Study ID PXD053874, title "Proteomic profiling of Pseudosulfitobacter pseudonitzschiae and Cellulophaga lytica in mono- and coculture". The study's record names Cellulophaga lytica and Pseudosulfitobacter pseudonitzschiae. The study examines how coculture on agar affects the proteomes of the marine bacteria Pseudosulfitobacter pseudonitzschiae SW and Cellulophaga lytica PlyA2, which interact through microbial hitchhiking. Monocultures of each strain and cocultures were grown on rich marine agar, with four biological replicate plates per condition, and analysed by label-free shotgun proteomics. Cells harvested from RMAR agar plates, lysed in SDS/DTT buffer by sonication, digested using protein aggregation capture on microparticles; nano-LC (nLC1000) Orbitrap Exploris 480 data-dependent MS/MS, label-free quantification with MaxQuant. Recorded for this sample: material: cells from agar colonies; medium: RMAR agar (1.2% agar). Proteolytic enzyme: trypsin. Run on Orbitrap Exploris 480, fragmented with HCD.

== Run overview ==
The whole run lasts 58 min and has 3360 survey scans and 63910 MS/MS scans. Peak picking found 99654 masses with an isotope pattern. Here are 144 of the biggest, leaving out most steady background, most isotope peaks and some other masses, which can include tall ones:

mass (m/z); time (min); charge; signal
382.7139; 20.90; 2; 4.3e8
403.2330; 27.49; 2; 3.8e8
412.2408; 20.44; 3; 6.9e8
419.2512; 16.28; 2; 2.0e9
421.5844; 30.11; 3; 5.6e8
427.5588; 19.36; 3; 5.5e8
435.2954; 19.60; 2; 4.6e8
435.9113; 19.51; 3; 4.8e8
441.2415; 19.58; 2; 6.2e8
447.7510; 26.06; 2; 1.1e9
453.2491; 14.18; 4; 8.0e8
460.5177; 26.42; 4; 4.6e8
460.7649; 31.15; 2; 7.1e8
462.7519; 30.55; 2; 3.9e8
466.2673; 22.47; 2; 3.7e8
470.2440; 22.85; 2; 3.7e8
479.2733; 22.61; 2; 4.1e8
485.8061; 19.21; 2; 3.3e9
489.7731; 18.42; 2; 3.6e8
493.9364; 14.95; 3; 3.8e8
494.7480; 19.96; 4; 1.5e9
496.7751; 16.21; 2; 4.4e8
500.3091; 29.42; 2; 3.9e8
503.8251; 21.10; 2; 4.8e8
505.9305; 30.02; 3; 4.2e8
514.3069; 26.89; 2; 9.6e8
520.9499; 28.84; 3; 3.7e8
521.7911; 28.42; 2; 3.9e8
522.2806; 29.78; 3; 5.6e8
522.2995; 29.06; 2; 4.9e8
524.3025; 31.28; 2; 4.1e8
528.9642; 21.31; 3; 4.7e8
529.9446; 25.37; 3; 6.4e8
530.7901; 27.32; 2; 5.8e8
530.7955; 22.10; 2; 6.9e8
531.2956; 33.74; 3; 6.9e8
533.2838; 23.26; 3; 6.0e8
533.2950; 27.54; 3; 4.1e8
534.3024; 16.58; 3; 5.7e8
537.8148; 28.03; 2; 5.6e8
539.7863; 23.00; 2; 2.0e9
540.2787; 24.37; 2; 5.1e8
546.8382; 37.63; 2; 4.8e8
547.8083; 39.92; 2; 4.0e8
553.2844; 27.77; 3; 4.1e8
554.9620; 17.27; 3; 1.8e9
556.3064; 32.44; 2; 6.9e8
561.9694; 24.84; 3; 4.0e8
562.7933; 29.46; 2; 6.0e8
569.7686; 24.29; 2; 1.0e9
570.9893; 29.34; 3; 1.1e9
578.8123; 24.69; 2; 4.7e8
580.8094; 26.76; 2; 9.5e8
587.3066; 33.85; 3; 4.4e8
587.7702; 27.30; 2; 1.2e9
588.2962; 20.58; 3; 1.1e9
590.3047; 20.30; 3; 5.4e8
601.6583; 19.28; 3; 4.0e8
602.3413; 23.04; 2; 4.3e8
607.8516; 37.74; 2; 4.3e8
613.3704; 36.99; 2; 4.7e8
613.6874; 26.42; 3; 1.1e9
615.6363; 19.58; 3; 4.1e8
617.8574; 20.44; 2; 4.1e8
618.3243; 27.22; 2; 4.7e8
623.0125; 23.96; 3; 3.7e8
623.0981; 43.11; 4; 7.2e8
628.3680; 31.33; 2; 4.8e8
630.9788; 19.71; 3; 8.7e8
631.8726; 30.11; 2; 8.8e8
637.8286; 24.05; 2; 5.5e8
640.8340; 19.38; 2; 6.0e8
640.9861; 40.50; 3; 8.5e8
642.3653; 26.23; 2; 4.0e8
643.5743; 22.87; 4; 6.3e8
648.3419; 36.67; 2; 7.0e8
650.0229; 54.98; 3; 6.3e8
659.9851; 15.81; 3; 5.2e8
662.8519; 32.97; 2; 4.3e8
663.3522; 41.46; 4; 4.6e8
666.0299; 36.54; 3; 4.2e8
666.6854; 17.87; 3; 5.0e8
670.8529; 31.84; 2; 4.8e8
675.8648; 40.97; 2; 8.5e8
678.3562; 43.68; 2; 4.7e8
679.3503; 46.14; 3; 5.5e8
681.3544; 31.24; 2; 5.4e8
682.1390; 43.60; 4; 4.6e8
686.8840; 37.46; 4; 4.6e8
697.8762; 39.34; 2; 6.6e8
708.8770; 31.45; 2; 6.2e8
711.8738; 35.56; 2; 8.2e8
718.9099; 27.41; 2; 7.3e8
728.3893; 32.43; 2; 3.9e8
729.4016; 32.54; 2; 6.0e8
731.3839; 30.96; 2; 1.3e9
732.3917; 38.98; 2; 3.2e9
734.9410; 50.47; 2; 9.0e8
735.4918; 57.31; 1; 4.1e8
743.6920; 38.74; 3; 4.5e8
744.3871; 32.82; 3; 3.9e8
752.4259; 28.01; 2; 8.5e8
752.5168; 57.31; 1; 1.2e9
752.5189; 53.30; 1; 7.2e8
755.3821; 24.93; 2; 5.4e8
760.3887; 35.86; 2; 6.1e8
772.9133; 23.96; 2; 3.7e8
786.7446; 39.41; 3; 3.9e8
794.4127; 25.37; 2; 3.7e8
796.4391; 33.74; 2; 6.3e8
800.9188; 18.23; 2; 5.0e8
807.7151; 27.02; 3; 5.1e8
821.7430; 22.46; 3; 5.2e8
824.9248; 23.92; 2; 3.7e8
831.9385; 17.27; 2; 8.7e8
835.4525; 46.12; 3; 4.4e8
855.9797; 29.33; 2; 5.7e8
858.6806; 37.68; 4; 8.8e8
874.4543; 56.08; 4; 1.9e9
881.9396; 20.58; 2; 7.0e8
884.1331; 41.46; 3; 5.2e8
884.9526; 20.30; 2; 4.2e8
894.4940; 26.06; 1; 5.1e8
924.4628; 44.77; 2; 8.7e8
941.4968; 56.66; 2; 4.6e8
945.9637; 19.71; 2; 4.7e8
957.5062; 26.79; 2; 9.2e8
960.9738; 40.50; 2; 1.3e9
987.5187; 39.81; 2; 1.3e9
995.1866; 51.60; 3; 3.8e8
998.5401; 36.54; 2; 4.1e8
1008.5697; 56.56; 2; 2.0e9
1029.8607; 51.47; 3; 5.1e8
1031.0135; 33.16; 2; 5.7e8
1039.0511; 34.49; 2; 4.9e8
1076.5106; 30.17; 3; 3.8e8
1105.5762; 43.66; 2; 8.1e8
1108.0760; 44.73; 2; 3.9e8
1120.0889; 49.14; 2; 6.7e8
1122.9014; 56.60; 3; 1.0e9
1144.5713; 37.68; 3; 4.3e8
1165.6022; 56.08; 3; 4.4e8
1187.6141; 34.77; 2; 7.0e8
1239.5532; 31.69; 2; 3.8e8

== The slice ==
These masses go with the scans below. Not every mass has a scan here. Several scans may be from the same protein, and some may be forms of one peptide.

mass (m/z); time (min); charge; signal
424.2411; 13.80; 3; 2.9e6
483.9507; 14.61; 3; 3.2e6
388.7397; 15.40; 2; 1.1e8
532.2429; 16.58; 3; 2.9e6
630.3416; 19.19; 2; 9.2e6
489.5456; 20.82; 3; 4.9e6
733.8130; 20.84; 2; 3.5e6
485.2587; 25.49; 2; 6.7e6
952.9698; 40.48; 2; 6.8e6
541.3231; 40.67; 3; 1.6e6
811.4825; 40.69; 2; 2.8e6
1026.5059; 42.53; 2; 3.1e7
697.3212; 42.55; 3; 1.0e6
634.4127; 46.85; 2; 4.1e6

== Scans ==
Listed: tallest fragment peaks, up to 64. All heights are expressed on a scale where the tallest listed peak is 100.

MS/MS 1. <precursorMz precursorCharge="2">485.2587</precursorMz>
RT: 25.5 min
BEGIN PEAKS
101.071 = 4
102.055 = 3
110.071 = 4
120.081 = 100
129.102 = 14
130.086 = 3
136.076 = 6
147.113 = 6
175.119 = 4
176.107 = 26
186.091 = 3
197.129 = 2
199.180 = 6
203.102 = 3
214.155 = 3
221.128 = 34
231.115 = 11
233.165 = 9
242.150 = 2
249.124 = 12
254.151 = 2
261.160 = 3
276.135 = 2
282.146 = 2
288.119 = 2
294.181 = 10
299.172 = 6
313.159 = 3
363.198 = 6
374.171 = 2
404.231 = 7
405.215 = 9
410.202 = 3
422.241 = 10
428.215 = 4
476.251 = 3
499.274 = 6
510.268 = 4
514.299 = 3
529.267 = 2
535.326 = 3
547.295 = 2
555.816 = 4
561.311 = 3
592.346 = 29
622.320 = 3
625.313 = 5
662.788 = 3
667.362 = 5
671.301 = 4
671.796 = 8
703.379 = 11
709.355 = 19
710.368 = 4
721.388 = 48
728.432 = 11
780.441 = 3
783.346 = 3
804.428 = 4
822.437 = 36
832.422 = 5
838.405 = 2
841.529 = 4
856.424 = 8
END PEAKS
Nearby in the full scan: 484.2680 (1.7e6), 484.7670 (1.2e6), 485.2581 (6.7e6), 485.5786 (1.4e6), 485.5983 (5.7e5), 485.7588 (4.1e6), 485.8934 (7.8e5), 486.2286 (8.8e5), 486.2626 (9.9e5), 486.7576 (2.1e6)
Peak annotations: 147.113 -> y1 +K; 294.181 -> y2 +F; 422.241 -> y3 +Q; 535.326 -> y4 +I; 592.346 -> y5 +G; 721.388 -> y6 +E; 822.437 -> y7 +T; 249.124 -> b2 +FT; 129.102 -> y1-18; 130.086 -> y1-17; 404.231 -> y3-18; 405.215 -> y3-17; 703.379 -> y6-18; 804.428 -> y7-18; 231.115 -> b2-18; 221.128 -> a2; 476.251 -> prec-18^2+; 214.155 -> int. IQ-28; 242.150 -> int. IQ; 276.135 -> int. QF; 288.119 -> int. TEG; 299.172 -> int. GIQ; 428.215 -> int. EGIQ; 101.071 -> imm Q; 102.055 -> imm E; 120.081 -> imm F
Peptide call: FTEGIQFK
How sure: 0.99
Protein: Magnesium chelatase subunit Chll (Celly_2532, F0RIK5)

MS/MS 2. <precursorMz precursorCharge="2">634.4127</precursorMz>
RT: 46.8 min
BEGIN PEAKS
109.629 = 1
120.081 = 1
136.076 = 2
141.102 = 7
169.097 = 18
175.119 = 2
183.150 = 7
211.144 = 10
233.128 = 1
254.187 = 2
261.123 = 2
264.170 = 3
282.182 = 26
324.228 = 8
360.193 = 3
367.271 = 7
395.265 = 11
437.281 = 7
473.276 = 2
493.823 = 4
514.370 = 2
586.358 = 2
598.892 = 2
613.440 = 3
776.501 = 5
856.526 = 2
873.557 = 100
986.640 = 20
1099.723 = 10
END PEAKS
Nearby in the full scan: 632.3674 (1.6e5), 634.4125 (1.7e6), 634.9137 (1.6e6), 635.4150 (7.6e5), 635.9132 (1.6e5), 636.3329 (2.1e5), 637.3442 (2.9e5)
Peak annotations: 175.119 -> y1 +R; 514.370 -> y4 +ILI; 613.440 -> y5 +V; 776.501 -> y6 +Y; 873.557 -> y7 +P; 437.281 -> y7^2+; 986.640 -> y8 +L; 493.823 -> y8^2+; 1099.723 -> y9 +I; 598.892 -> y10^2+ +P; 169.097 -> b2 +AP; 282.182 -> b3 +I; 395.265 -> b4 +L; 856.526 -> y7-17; 264.170 -> b3-18; 141.102 -> a2; 254.187 -> a3; 367.271 -> a4; 183.150 -> int. PI-28; 211.144 -> int. PI; 233.128 -> int. PY-28; 261.123 -> int. PY; 324.228 -> int. PIL; 360.193 -> int. PYV; 473.276 -> int. LPYV; 586.358 -> int. PYVIL; 136.076 -> imm Y
Peptide call: APILPYVILIR
How sure: 0.99
Protein: Peptidase M56 BlaR1 (Celly_1610, F0RA90)

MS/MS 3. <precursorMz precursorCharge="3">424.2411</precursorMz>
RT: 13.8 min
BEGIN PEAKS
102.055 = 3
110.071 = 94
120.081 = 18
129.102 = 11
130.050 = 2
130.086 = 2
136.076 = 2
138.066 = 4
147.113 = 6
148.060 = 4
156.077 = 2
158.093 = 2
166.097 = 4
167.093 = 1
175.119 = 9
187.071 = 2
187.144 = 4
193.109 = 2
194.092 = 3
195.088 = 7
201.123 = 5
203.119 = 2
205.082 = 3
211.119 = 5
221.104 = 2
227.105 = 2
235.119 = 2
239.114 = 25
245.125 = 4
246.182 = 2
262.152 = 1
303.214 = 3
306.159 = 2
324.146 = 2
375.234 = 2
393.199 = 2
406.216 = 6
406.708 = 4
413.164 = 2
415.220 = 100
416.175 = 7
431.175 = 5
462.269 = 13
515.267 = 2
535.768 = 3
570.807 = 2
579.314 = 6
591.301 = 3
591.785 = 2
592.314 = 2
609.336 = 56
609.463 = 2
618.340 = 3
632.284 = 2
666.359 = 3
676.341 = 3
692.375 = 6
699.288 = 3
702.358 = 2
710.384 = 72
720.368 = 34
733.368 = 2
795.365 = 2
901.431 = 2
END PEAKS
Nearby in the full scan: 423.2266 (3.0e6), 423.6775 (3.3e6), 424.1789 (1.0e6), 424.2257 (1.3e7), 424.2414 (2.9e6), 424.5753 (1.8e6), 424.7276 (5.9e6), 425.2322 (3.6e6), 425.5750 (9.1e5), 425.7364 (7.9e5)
Peak annotations: 147.113 -> y1 +K; 246.182 -> y2 +V; 901.431 -> y7; 515.267 -> y8^2+ +K; 579.314 -> y9^2+ +K; 129.102 -> y1-18; 130.086 -> y1-17; 570.807 -> y9-17^2+; 102.055 -> imm E; 120.081 -> imm F; 136.076 -> imm Y
Peptide call: LKKEESYFVK
How sure: 0.90
Protein: Magnesium chelatase subunit Chll (Celly_2532, F0RIK5)
Probably co-isolated: HTFSISR (2+), giving 175.119 -> y1; 239.114 -> b2; 262.152 -> y2; 375.234 -> y3; 462.269 -> y4; 609.336 -> y5; 710.384 -> y6

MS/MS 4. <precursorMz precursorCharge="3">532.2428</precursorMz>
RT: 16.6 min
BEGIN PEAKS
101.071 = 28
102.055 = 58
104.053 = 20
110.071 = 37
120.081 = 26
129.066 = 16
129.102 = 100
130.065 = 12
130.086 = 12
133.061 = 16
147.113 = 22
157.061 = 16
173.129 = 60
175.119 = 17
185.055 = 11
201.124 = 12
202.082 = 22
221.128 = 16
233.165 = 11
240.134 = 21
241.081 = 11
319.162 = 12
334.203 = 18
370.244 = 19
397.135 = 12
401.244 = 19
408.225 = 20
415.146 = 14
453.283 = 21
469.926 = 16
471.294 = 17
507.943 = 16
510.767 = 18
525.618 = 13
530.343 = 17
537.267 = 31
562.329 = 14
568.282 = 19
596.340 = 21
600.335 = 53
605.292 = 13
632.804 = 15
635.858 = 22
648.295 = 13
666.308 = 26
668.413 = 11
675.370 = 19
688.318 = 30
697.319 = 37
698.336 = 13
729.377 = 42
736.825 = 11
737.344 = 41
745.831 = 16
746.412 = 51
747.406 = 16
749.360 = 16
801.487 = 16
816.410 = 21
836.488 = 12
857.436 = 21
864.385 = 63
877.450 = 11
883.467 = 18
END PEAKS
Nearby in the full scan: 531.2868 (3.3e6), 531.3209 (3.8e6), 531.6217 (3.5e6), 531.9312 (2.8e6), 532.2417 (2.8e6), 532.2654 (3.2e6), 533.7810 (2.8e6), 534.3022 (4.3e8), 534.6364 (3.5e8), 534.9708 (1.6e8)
Peak annotations: 147.113 -> y1 +K; 596.340 -> y5; 883.467 -> y7 +WT; 510.767 -> y8^2+ +H; 568.282 -> y9^2+ +D; 632.804 -> y10^2+ +E; 697.319 -> y11^2+ +E; 202.082 -> b2 +SN; 129.102 -> y1-18; 130.086 -> y1-17; 688.318 -> y11-18^2+; 745.831 -> y12-17^2+; 185.055 -> b2-17; 102.055 -> imm E; 110.071 -> imm H; 120.081 -> imm F
Peptide call: SNEEDHWTSFSKK
How sure: 0.99
Protein: Sugar O-acyltransferase, sialic acid O-acetyltransferase NeuD family (Celly_2612, F0R9T4)

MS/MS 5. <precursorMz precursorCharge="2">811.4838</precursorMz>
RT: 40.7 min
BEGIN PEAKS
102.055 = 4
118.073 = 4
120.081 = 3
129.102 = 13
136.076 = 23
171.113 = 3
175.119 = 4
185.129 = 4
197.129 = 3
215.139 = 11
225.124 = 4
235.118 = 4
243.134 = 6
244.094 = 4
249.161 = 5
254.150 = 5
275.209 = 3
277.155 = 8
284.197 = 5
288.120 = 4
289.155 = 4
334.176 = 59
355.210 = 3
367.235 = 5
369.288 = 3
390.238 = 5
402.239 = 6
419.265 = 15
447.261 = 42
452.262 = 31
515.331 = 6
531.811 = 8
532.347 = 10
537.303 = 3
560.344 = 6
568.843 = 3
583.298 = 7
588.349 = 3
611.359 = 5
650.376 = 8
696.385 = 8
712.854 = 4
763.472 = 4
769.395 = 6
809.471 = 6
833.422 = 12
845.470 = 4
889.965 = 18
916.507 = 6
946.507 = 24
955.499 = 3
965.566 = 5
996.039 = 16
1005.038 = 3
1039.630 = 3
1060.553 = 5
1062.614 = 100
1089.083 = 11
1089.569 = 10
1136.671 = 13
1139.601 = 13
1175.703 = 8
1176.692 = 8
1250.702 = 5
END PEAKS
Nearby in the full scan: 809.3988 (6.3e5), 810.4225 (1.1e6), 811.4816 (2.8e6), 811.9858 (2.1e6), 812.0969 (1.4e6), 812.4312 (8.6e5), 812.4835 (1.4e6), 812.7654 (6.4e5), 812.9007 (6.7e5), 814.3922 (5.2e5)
Peak annotations: 355.210 -> y3 +HAK; 452.262 -> y4 +P; 583.298 -> y5 +M; 696.385 -> y6 +I; 809.471 -> y7 +I; 965.566 -> y9 +GV; 1062.614 -> y10 +P; 531.811 -> y10^2+; 1175.703 -> y11 +L; 588.349 -> y11^2+; 171.113 -> b2 +GI; 334.176 -> b3 +Y; 447.261 -> b4 +L; 560.344 -> b5 +L; 129.102 -> y1-18; 419.265 -> a4; 532.347 -> a5; 235.118 -> int. PH; 249.161 -> int. IY-28; 254.150 -> int. PGV; 277.155 -> int. IY; 367.235 -> int. LPGV; 390.238 -> int. IYL; 611.359 -> int. PGVIIM; 136.076 -> imm Y
Peptide call: GIYLLPGVIIMPHAK
How sure: 0.99
Protein: Sugar O-acyltransferase, sialic acid O-acetyltransferase NeuD family (Celly_2612, F0R9T4)

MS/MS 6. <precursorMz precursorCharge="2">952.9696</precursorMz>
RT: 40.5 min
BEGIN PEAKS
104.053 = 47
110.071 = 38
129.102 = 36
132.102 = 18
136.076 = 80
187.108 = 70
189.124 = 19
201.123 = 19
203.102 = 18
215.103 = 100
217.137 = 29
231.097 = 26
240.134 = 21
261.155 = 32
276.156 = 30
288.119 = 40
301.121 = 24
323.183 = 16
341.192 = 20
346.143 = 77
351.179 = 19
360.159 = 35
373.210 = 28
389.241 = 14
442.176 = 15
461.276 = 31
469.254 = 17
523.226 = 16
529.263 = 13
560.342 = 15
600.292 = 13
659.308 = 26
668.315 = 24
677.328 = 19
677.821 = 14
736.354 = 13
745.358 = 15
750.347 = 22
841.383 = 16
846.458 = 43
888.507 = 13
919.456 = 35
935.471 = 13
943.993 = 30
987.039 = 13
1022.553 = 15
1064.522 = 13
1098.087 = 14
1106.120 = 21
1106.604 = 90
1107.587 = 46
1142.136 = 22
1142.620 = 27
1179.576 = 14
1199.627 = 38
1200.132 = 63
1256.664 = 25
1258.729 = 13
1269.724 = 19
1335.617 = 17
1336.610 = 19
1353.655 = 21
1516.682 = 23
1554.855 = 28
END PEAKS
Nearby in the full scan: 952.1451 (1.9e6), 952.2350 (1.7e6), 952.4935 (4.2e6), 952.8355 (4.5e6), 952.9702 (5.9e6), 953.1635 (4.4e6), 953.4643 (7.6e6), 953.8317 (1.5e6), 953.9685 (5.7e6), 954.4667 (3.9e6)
Peak annotations: 132.102 -> y1 +L; 189.124 -> y2 +G; 276.156 -> y3 +S; 389.241 -> y4 +I; 231.097 -> b2 +TE; 288.119 -> b3 +G; 529.263 -> b5 +IQ; 919.456 -> b8 +FKD; 1179.576 -> b10 +PY; 1353.655 -> b12 +SS; 677.328 -> b12^2+; 1516.682 -> b13 +Y; 659.308 -> b6-17; 1335.617 -> b12-18; 1336.610 -> b12-17; 668.315 -> b12-18^2+; 750.347 -> b13-17^2+; 203.102 -> a2; 136.076 -> imm Y
Peptide call: TEGIQFKDPYSSYISGL
How sure: 0.99
Protein: Magnesium chelatase subunit Chll (Celly_2532, F0RIK5)

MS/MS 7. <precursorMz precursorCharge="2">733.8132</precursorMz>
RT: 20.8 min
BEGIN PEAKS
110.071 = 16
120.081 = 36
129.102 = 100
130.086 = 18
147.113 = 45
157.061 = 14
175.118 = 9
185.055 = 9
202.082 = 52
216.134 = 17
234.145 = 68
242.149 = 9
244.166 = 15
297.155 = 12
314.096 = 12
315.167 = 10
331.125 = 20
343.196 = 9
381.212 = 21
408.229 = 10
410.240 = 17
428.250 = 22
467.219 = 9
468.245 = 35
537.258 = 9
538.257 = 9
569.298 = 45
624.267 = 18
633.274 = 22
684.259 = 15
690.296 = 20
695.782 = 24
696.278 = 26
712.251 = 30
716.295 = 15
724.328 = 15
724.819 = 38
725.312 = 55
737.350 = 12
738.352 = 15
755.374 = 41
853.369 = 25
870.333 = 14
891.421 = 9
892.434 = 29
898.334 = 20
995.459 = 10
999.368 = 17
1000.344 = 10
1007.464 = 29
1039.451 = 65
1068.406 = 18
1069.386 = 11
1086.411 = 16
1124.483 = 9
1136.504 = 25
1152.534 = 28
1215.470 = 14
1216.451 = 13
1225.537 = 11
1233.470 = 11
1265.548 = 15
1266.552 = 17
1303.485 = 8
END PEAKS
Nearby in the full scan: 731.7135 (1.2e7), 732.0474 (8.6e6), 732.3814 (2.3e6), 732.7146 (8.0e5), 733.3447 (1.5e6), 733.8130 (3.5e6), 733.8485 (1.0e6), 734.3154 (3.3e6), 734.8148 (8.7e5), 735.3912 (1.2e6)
Compared with scan 4, this peptide measures about 128.09 Da lighter. Shared peaks include that scan's b2 and y1. Moved by the same mass, divided by the ion's charge: that scan's y5 to 468.245 (y4 here), y7 to 755.374 (y6 here), y11^2+ to 633.274 (y10^2+ here).
Peak annotations: 147.113 -> y1 +K; 234.145 -> y2 +S; 381.212 -> y3 +F; 468.245 -> y4 +S; 569.298 -> y5 +T; 755.374 -> y6 +W; 892.434 -> y7 +H; 1007.464 -> y8 +D; 1136.504 -> y9 +E; 1265.548 -> y10 +E; 633.274 -> y10^2+; 690.296 -> y11^2+ +N; 202.082 -> b2 +SN; 331.125 -> b3 +E; 712.251 -> b6 +EDH; 898.334 -> b7 +W; 999.368 -> b8 +T; 1086.411 -> b9 +S; 1233.470 -> b10 +F; 129.102 -> y1-18; 130.086 -> y1-17; 216.134 -> y2-18; 738.352 -> y6-17; 624.267 -> y10-18^2+; 185.055 -> b2-17; 314.096 -> b3-17; 1068.406 -> b9-18; 1069.386 -> b9-17; 1215.470 -> b10-18; 1216.451 -> b10-17; 1303.485 -> b11-17; 684.259 -> a6; 870.333 -> a7; 110.071 -> imm H; 120.081 -> imm F; 1266.552 -> y10 iso1
Peptide call: SNEEDHWTSFSK
How sure: 0.99
Protein: Sugar O-acyltransferase, sialic acid O-acetyltransferase NeuD family (Celly_2612, F0R9T4)
Probably co-isolated: EGKIWEQEYER (2+), giving 175.118 -> y1; 315.167 -> b3; 428.250 -> b4; 724.328 -> y5; 853.369 -> y6; 1039.451 -> y7; 1152.534 -> y8

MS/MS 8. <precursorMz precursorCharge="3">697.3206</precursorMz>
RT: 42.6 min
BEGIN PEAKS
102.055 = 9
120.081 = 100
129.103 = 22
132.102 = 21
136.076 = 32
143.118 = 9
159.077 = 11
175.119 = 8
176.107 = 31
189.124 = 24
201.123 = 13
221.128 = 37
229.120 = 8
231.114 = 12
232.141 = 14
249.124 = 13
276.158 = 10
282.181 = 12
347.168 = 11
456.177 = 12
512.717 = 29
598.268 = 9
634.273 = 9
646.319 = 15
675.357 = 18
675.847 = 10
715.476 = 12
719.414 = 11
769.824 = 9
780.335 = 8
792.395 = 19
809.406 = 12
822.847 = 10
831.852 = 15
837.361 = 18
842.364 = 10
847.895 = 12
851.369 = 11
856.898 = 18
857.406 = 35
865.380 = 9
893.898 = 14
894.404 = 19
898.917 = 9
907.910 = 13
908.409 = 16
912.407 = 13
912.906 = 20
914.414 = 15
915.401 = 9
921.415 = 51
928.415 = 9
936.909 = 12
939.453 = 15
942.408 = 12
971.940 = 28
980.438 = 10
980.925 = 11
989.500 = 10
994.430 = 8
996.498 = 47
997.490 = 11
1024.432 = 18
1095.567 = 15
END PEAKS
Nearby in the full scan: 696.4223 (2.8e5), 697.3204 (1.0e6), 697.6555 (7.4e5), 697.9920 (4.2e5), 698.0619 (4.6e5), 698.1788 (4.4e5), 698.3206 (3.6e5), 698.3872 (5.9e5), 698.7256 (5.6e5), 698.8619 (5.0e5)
Relative to scan 6, the neutral mass is about 185.02 Da heavier. The peaks in common include that scan's y1, y2 and y3. Moved by the same mass, divided by the ion's charge: scan 6's b12^2+ to 769.824 (b13^2+ here).
Peak annotations: 132.102 -> y1 +L; 189.124 -> y2 +G; 276.158 -> y3 +S; 634.273 -> y11^2+; 856.898 -> y15^2+; 921.415 -> y16^2+ +E; 971.940 -> y17^2+ +T; 249.124 -> b2 +FT; 769.824 -> b13^2+; 851.369 -> b14^2+ +Y; 907.910 -> b15^2+ +I; 847.895 -> y15-18^2+; 912.407 -> y16-18^2+; 912.906 -> y16-17^2+; 231.114 -> b2-18; 842.364 -> b14-18^2+; 942.408 -> b16-18^2+; 221.128 -> a2; 201.123 -> int. IS; 102.055 -> imm E; 120.081 -> imm F; 136.076 -> imm Y; 857.406 -> y15^2+ iso1; 908.409 -> b15^2+ iso1
Peptide call: FTEGIQFKDPYSSYISGL with a calcium ion in place of two protons (+37.947 Da) (unlocalised)
How sure: 0.90
Protein: Magnesium chelatase subunit Chll (Celly_2532, F0RIK5)

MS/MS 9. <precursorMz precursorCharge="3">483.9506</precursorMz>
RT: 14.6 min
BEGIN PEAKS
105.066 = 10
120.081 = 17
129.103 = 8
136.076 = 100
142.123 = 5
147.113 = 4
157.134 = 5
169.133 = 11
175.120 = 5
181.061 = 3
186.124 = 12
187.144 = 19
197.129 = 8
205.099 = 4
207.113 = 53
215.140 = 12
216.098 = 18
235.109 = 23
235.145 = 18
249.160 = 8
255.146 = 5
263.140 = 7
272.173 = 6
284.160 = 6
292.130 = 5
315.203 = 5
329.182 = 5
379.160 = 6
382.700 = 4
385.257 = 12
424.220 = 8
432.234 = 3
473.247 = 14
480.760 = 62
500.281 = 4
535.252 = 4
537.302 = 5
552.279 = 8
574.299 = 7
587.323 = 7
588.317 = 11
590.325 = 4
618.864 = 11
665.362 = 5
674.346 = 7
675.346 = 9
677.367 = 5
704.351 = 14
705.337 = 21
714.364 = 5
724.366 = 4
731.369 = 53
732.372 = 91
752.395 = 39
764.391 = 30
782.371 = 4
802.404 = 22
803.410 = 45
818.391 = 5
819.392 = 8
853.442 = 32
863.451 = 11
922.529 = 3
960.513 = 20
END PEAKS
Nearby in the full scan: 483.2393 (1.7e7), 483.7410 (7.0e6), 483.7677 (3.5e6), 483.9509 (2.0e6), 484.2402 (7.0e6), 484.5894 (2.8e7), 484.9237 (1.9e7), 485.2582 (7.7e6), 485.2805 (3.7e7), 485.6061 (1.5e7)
Peak annotations: 147.113 -> y1 +K; 315.203 -> y3 +PA; 618.864 -> y12^2+; 129.103 -> y1-18; 186.124 -> a2
Peptide call: NVPPHHIVAGLPAK
How sure: 0.60
Protein: Sugar O-acyltransferase, sialic acid O-acetyltransferase NeuD family (Celly_2612, F0R9T4), if the peptide is right
Probably co-isolated: YAGSSDLPR (2+), giving 175.120 -> y1; 235.109 -> b2; 272.173 -> y2; 292.130 -> b3; 379.160 -> b4; 385.257 -> y3; 500.281 -> y4; 674.346 -> y6; 731.369 -> y7; 802.404 -> y8

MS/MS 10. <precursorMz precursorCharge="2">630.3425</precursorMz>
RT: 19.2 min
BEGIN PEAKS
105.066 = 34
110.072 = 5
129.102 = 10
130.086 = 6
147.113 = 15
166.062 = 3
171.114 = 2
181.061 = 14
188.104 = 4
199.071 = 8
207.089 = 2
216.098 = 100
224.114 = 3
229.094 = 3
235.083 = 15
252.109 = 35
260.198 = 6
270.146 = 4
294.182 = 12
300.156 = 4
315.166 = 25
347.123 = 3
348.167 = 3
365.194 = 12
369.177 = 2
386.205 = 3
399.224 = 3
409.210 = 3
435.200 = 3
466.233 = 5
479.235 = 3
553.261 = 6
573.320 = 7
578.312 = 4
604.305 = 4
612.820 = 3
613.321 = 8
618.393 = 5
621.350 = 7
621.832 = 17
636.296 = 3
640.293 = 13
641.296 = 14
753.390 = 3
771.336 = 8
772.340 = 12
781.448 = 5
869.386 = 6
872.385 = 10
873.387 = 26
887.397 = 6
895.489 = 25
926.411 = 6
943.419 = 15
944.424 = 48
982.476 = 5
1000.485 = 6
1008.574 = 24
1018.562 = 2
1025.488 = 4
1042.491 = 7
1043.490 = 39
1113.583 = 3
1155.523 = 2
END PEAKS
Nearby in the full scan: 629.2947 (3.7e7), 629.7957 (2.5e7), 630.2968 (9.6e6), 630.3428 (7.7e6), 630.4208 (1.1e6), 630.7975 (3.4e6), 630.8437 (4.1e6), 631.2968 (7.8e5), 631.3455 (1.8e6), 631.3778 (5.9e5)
Peak annotations: 147.113 -> y1 +K; 260.198 -> y2 +I; 781.448 -> y7; 895.489 -> y8 +N; 1008.574 -> y9 +I; 573.320 -> y10^2+ +H; 252.109 -> b2 +NH; 365.194 -> b3 +I; 479.235 -> b4 +N; 887.397 -> b8; 1000.485 -> b9 +L; 129.102 -> y1-18; 130.086 -> y1-17; 235.083 -> b2-17; 348.167 -> b3-17; 869.386 -> b8-18; 435.200 -> b8-18^2+; 982.476 -> b9-18; 224.114 -> a2; 621.832 -> prec-17^2+; 110.072 -> imm H
Peptide call: NHINYSGTLIK
How sure: 0.99
Protein: Sugar O-acyltransferase, sialic acid O-acetyltransferase NeuD family (Celly_2612, F0R9T4)
Probably co-isolated: SQVATMSSGDFK (2+), giving 216.098 -> b2; 294.182 -> y2; 315.166 -> b3; 386.205 -> b4; 409.210 -> y3; 466.233 -> y4; 553.261 -> y5; 640.293 -> y6; 771.336 -> y7; 872.385 -> y8; 943.419 -> y9; 1042.491 -> y10

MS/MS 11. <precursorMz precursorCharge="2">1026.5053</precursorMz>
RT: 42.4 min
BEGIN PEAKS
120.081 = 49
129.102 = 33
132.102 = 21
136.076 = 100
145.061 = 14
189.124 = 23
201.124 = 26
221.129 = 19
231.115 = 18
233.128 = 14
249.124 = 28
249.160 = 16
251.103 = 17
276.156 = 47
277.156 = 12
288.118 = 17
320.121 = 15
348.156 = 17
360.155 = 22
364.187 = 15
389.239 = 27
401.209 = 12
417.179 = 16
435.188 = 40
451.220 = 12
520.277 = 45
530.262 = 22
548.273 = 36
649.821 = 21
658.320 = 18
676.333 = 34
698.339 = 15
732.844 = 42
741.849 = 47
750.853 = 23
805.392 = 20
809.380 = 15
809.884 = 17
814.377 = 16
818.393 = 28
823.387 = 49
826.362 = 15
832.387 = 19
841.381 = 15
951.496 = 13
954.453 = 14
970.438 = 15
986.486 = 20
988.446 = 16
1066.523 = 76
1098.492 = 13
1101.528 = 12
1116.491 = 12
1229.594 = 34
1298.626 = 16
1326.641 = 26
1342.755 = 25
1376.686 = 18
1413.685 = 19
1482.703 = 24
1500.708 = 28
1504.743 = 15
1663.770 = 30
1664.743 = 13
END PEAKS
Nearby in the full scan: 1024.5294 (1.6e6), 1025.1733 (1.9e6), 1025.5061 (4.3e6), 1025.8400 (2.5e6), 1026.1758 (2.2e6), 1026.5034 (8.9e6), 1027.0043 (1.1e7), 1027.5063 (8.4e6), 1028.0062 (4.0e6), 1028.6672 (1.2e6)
Relative to scan 8, this peptide measures about 37.94 Da lighter. The peaks in common include scan 8's b2, y1, y2 and y3. Shifted by that mass, divided by the ion's charge: scan 8's b13^2+ to 750.853, b14^2+ to 832.387.
Peak annotations: 132.102 -> y1 +L; 189.124 -> y2 +G; 276.156 -> y3 +S; 389.239 -> y4 +I; 986.486 -> y9; 1376.686 -> y12 +FKD; 1504.743 -> y13 +Q; 249.124 -> b2 +FT; 435.188 -> b4 +EG; 548.273 -> b5 +I; 676.333 -> b6 +Q; 951.496 -> b8 +FK; 1066.523 -> b9 +D; 1326.641 -> b11 +PY; 1413.685 -> b12 +S; 1500.708 -> b13 +S; 750.853 -> b13^2+; 1663.770 -> b14 +Y; 832.387 -> b14^2+; 231.115 -> b2-18; 360.155 -> b3-18; 417.179 -> b4-18; 530.262 -> b5-18; 658.320 -> b6-18; 805.392 -> b7-18; 698.339 -> b12-18^2+; 1482.703 -> b13-18; 741.849 -> b13-18^2+; 221.129 -> a2; 520.277 -> a5; 145.061 -> int. SG; 201.124 -> int. IS; 249.160 -> int. YI-28; 251.103 -> int. YS; 277.156 -> int. YI; 288.118 -> int. TEG; 348.156 -> int. PYS; 364.187 -> int. SYI; 451.220 -> int. SSYI; 120.081 -> imm F; 136.076 -> imm Y
Peptide call: FTEGIQFKDPYSSYISGL
How sure: 0.99
Protein: Magnesium chelatase subunit Chll (Celly_2532, F0RIK5)

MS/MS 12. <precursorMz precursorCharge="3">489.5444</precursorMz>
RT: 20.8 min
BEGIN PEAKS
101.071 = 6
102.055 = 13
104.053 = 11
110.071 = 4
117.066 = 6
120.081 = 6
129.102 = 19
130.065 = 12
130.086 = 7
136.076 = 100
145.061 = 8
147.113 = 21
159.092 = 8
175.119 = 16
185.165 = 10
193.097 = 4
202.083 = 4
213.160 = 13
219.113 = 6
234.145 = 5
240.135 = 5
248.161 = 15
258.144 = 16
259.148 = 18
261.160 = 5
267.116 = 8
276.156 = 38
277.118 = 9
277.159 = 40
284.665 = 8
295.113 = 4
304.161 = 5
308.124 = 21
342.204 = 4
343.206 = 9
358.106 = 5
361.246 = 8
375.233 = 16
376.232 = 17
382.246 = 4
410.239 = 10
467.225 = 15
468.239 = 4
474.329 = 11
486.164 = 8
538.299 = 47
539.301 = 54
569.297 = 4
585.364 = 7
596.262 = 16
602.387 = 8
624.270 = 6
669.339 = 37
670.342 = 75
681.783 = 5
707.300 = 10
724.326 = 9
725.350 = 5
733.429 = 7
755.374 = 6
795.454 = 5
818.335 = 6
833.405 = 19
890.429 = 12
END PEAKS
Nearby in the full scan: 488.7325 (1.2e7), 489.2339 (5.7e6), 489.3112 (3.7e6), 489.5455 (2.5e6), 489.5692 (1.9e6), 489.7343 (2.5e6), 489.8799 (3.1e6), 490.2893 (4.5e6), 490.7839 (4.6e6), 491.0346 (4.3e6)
The same neutral mass as scan 7, at another charge and at about the same time. Shared peaks include that scan's b2, y1, y2, y5 and y6.
Peak annotations: 147.113 -> y1 +K; 234.145 -> y2 +S; 569.297 -> y5 +TSF; 755.374 -> y6 +W; 202.083 -> b2 +SN; 129.102 -> y1-18; 130.086 -> y1-17; 624.270 -> y10-18^2+; 681.783 -> y11-17^2+; 102.055 -> imm E; 110.071 -> imm H; 120.081 -> imm F; 159.092 -> imm W
Peptide call: SNEEDHWTSFSK
How sure: 0.90
Protein: Sugar O-acyltransferase, sialic acid O-acetyltransferase NeuD family (Celly_2612, F0R9T4)

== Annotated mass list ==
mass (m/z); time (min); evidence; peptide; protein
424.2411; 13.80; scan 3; LKKEESYFVK; Magnesium chelatase subunit Chll (F0RIK5)
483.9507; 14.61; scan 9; NVPPHHIVAGLPAK (uncertain); Sugar O-acyltransferase, sialic acid O-acetyltransferase NeuD family (F0R9T4), if the peptide is right
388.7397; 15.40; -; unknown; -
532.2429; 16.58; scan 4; SNEEDHWTSFSKK; Sugar O-acyltransferase, sialic acid O-acetyltransferase NeuD family (F0R9T4)
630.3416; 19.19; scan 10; NHINYSGTLIK; Sugar O-acyltransferase, sialic acid O-acetyltransferase NeuD family (F0R9T4)
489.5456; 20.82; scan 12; SNEEDHWTSFSK; Sugar O-acyltransferase, sialic acid O-acetyltransferase NeuD family (F0R9T4)
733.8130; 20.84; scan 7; SNEEDHWTSFSK; Sugar O-acyltransferase, sialic acid O-acetyltransferase NeuD family (F0R9T4)
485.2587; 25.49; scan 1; FTEGIQFK; Magnesium chelatase subunit Chll (F0RIK5)
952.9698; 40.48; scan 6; TEGIQFKDPYSSYISGL; Magnesium chelatase subunit Chll (F0RIK5)
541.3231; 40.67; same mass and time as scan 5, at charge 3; GIYLLPGVIIMPHAK; Sugar O-acyltransferase, sialic acid O-acetyltransferase NeuD family (F0R9T4)
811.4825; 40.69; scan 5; GIYLLPGVIIMPHAK; Sugar O-acyltransferase, sialic acid O-acetyltransferase NeuD family (F0R9T4)
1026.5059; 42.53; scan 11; FTEGIQFKDPYSSYISGL; Magnesium chelatase subunit Chll (F0RIK5)
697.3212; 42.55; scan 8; FTEGIQFKDPYSSYISGL with a calcium ion in place of two protons (+37.947 Da) (unlocalised); Magnesium chelatase subunit Chll (F0RIK5)
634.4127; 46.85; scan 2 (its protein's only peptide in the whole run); APILPYVILIR; Peptidase M56 BlaR1 (F0RA90) (rests on one peptide)

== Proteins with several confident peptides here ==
- Scans 1, 3, 6, 8 and 11: 4 peptides of Magnesium chelatase subunit Chll (Celly_2532, F0RIK5). These scans cover residues 444-453 and 471-488 of its 488 residues.
- Scans 4, 5, 7, 10 and 12: 4 peptides of Sugar O-acyltransferase, sialic acid O-acetyltransferase NeuD family (Celly_2612, F0R9T4). These scans cover residues 111-125, 353-363 and 374-386 of its 582 residues. Scan 9 may belong here too.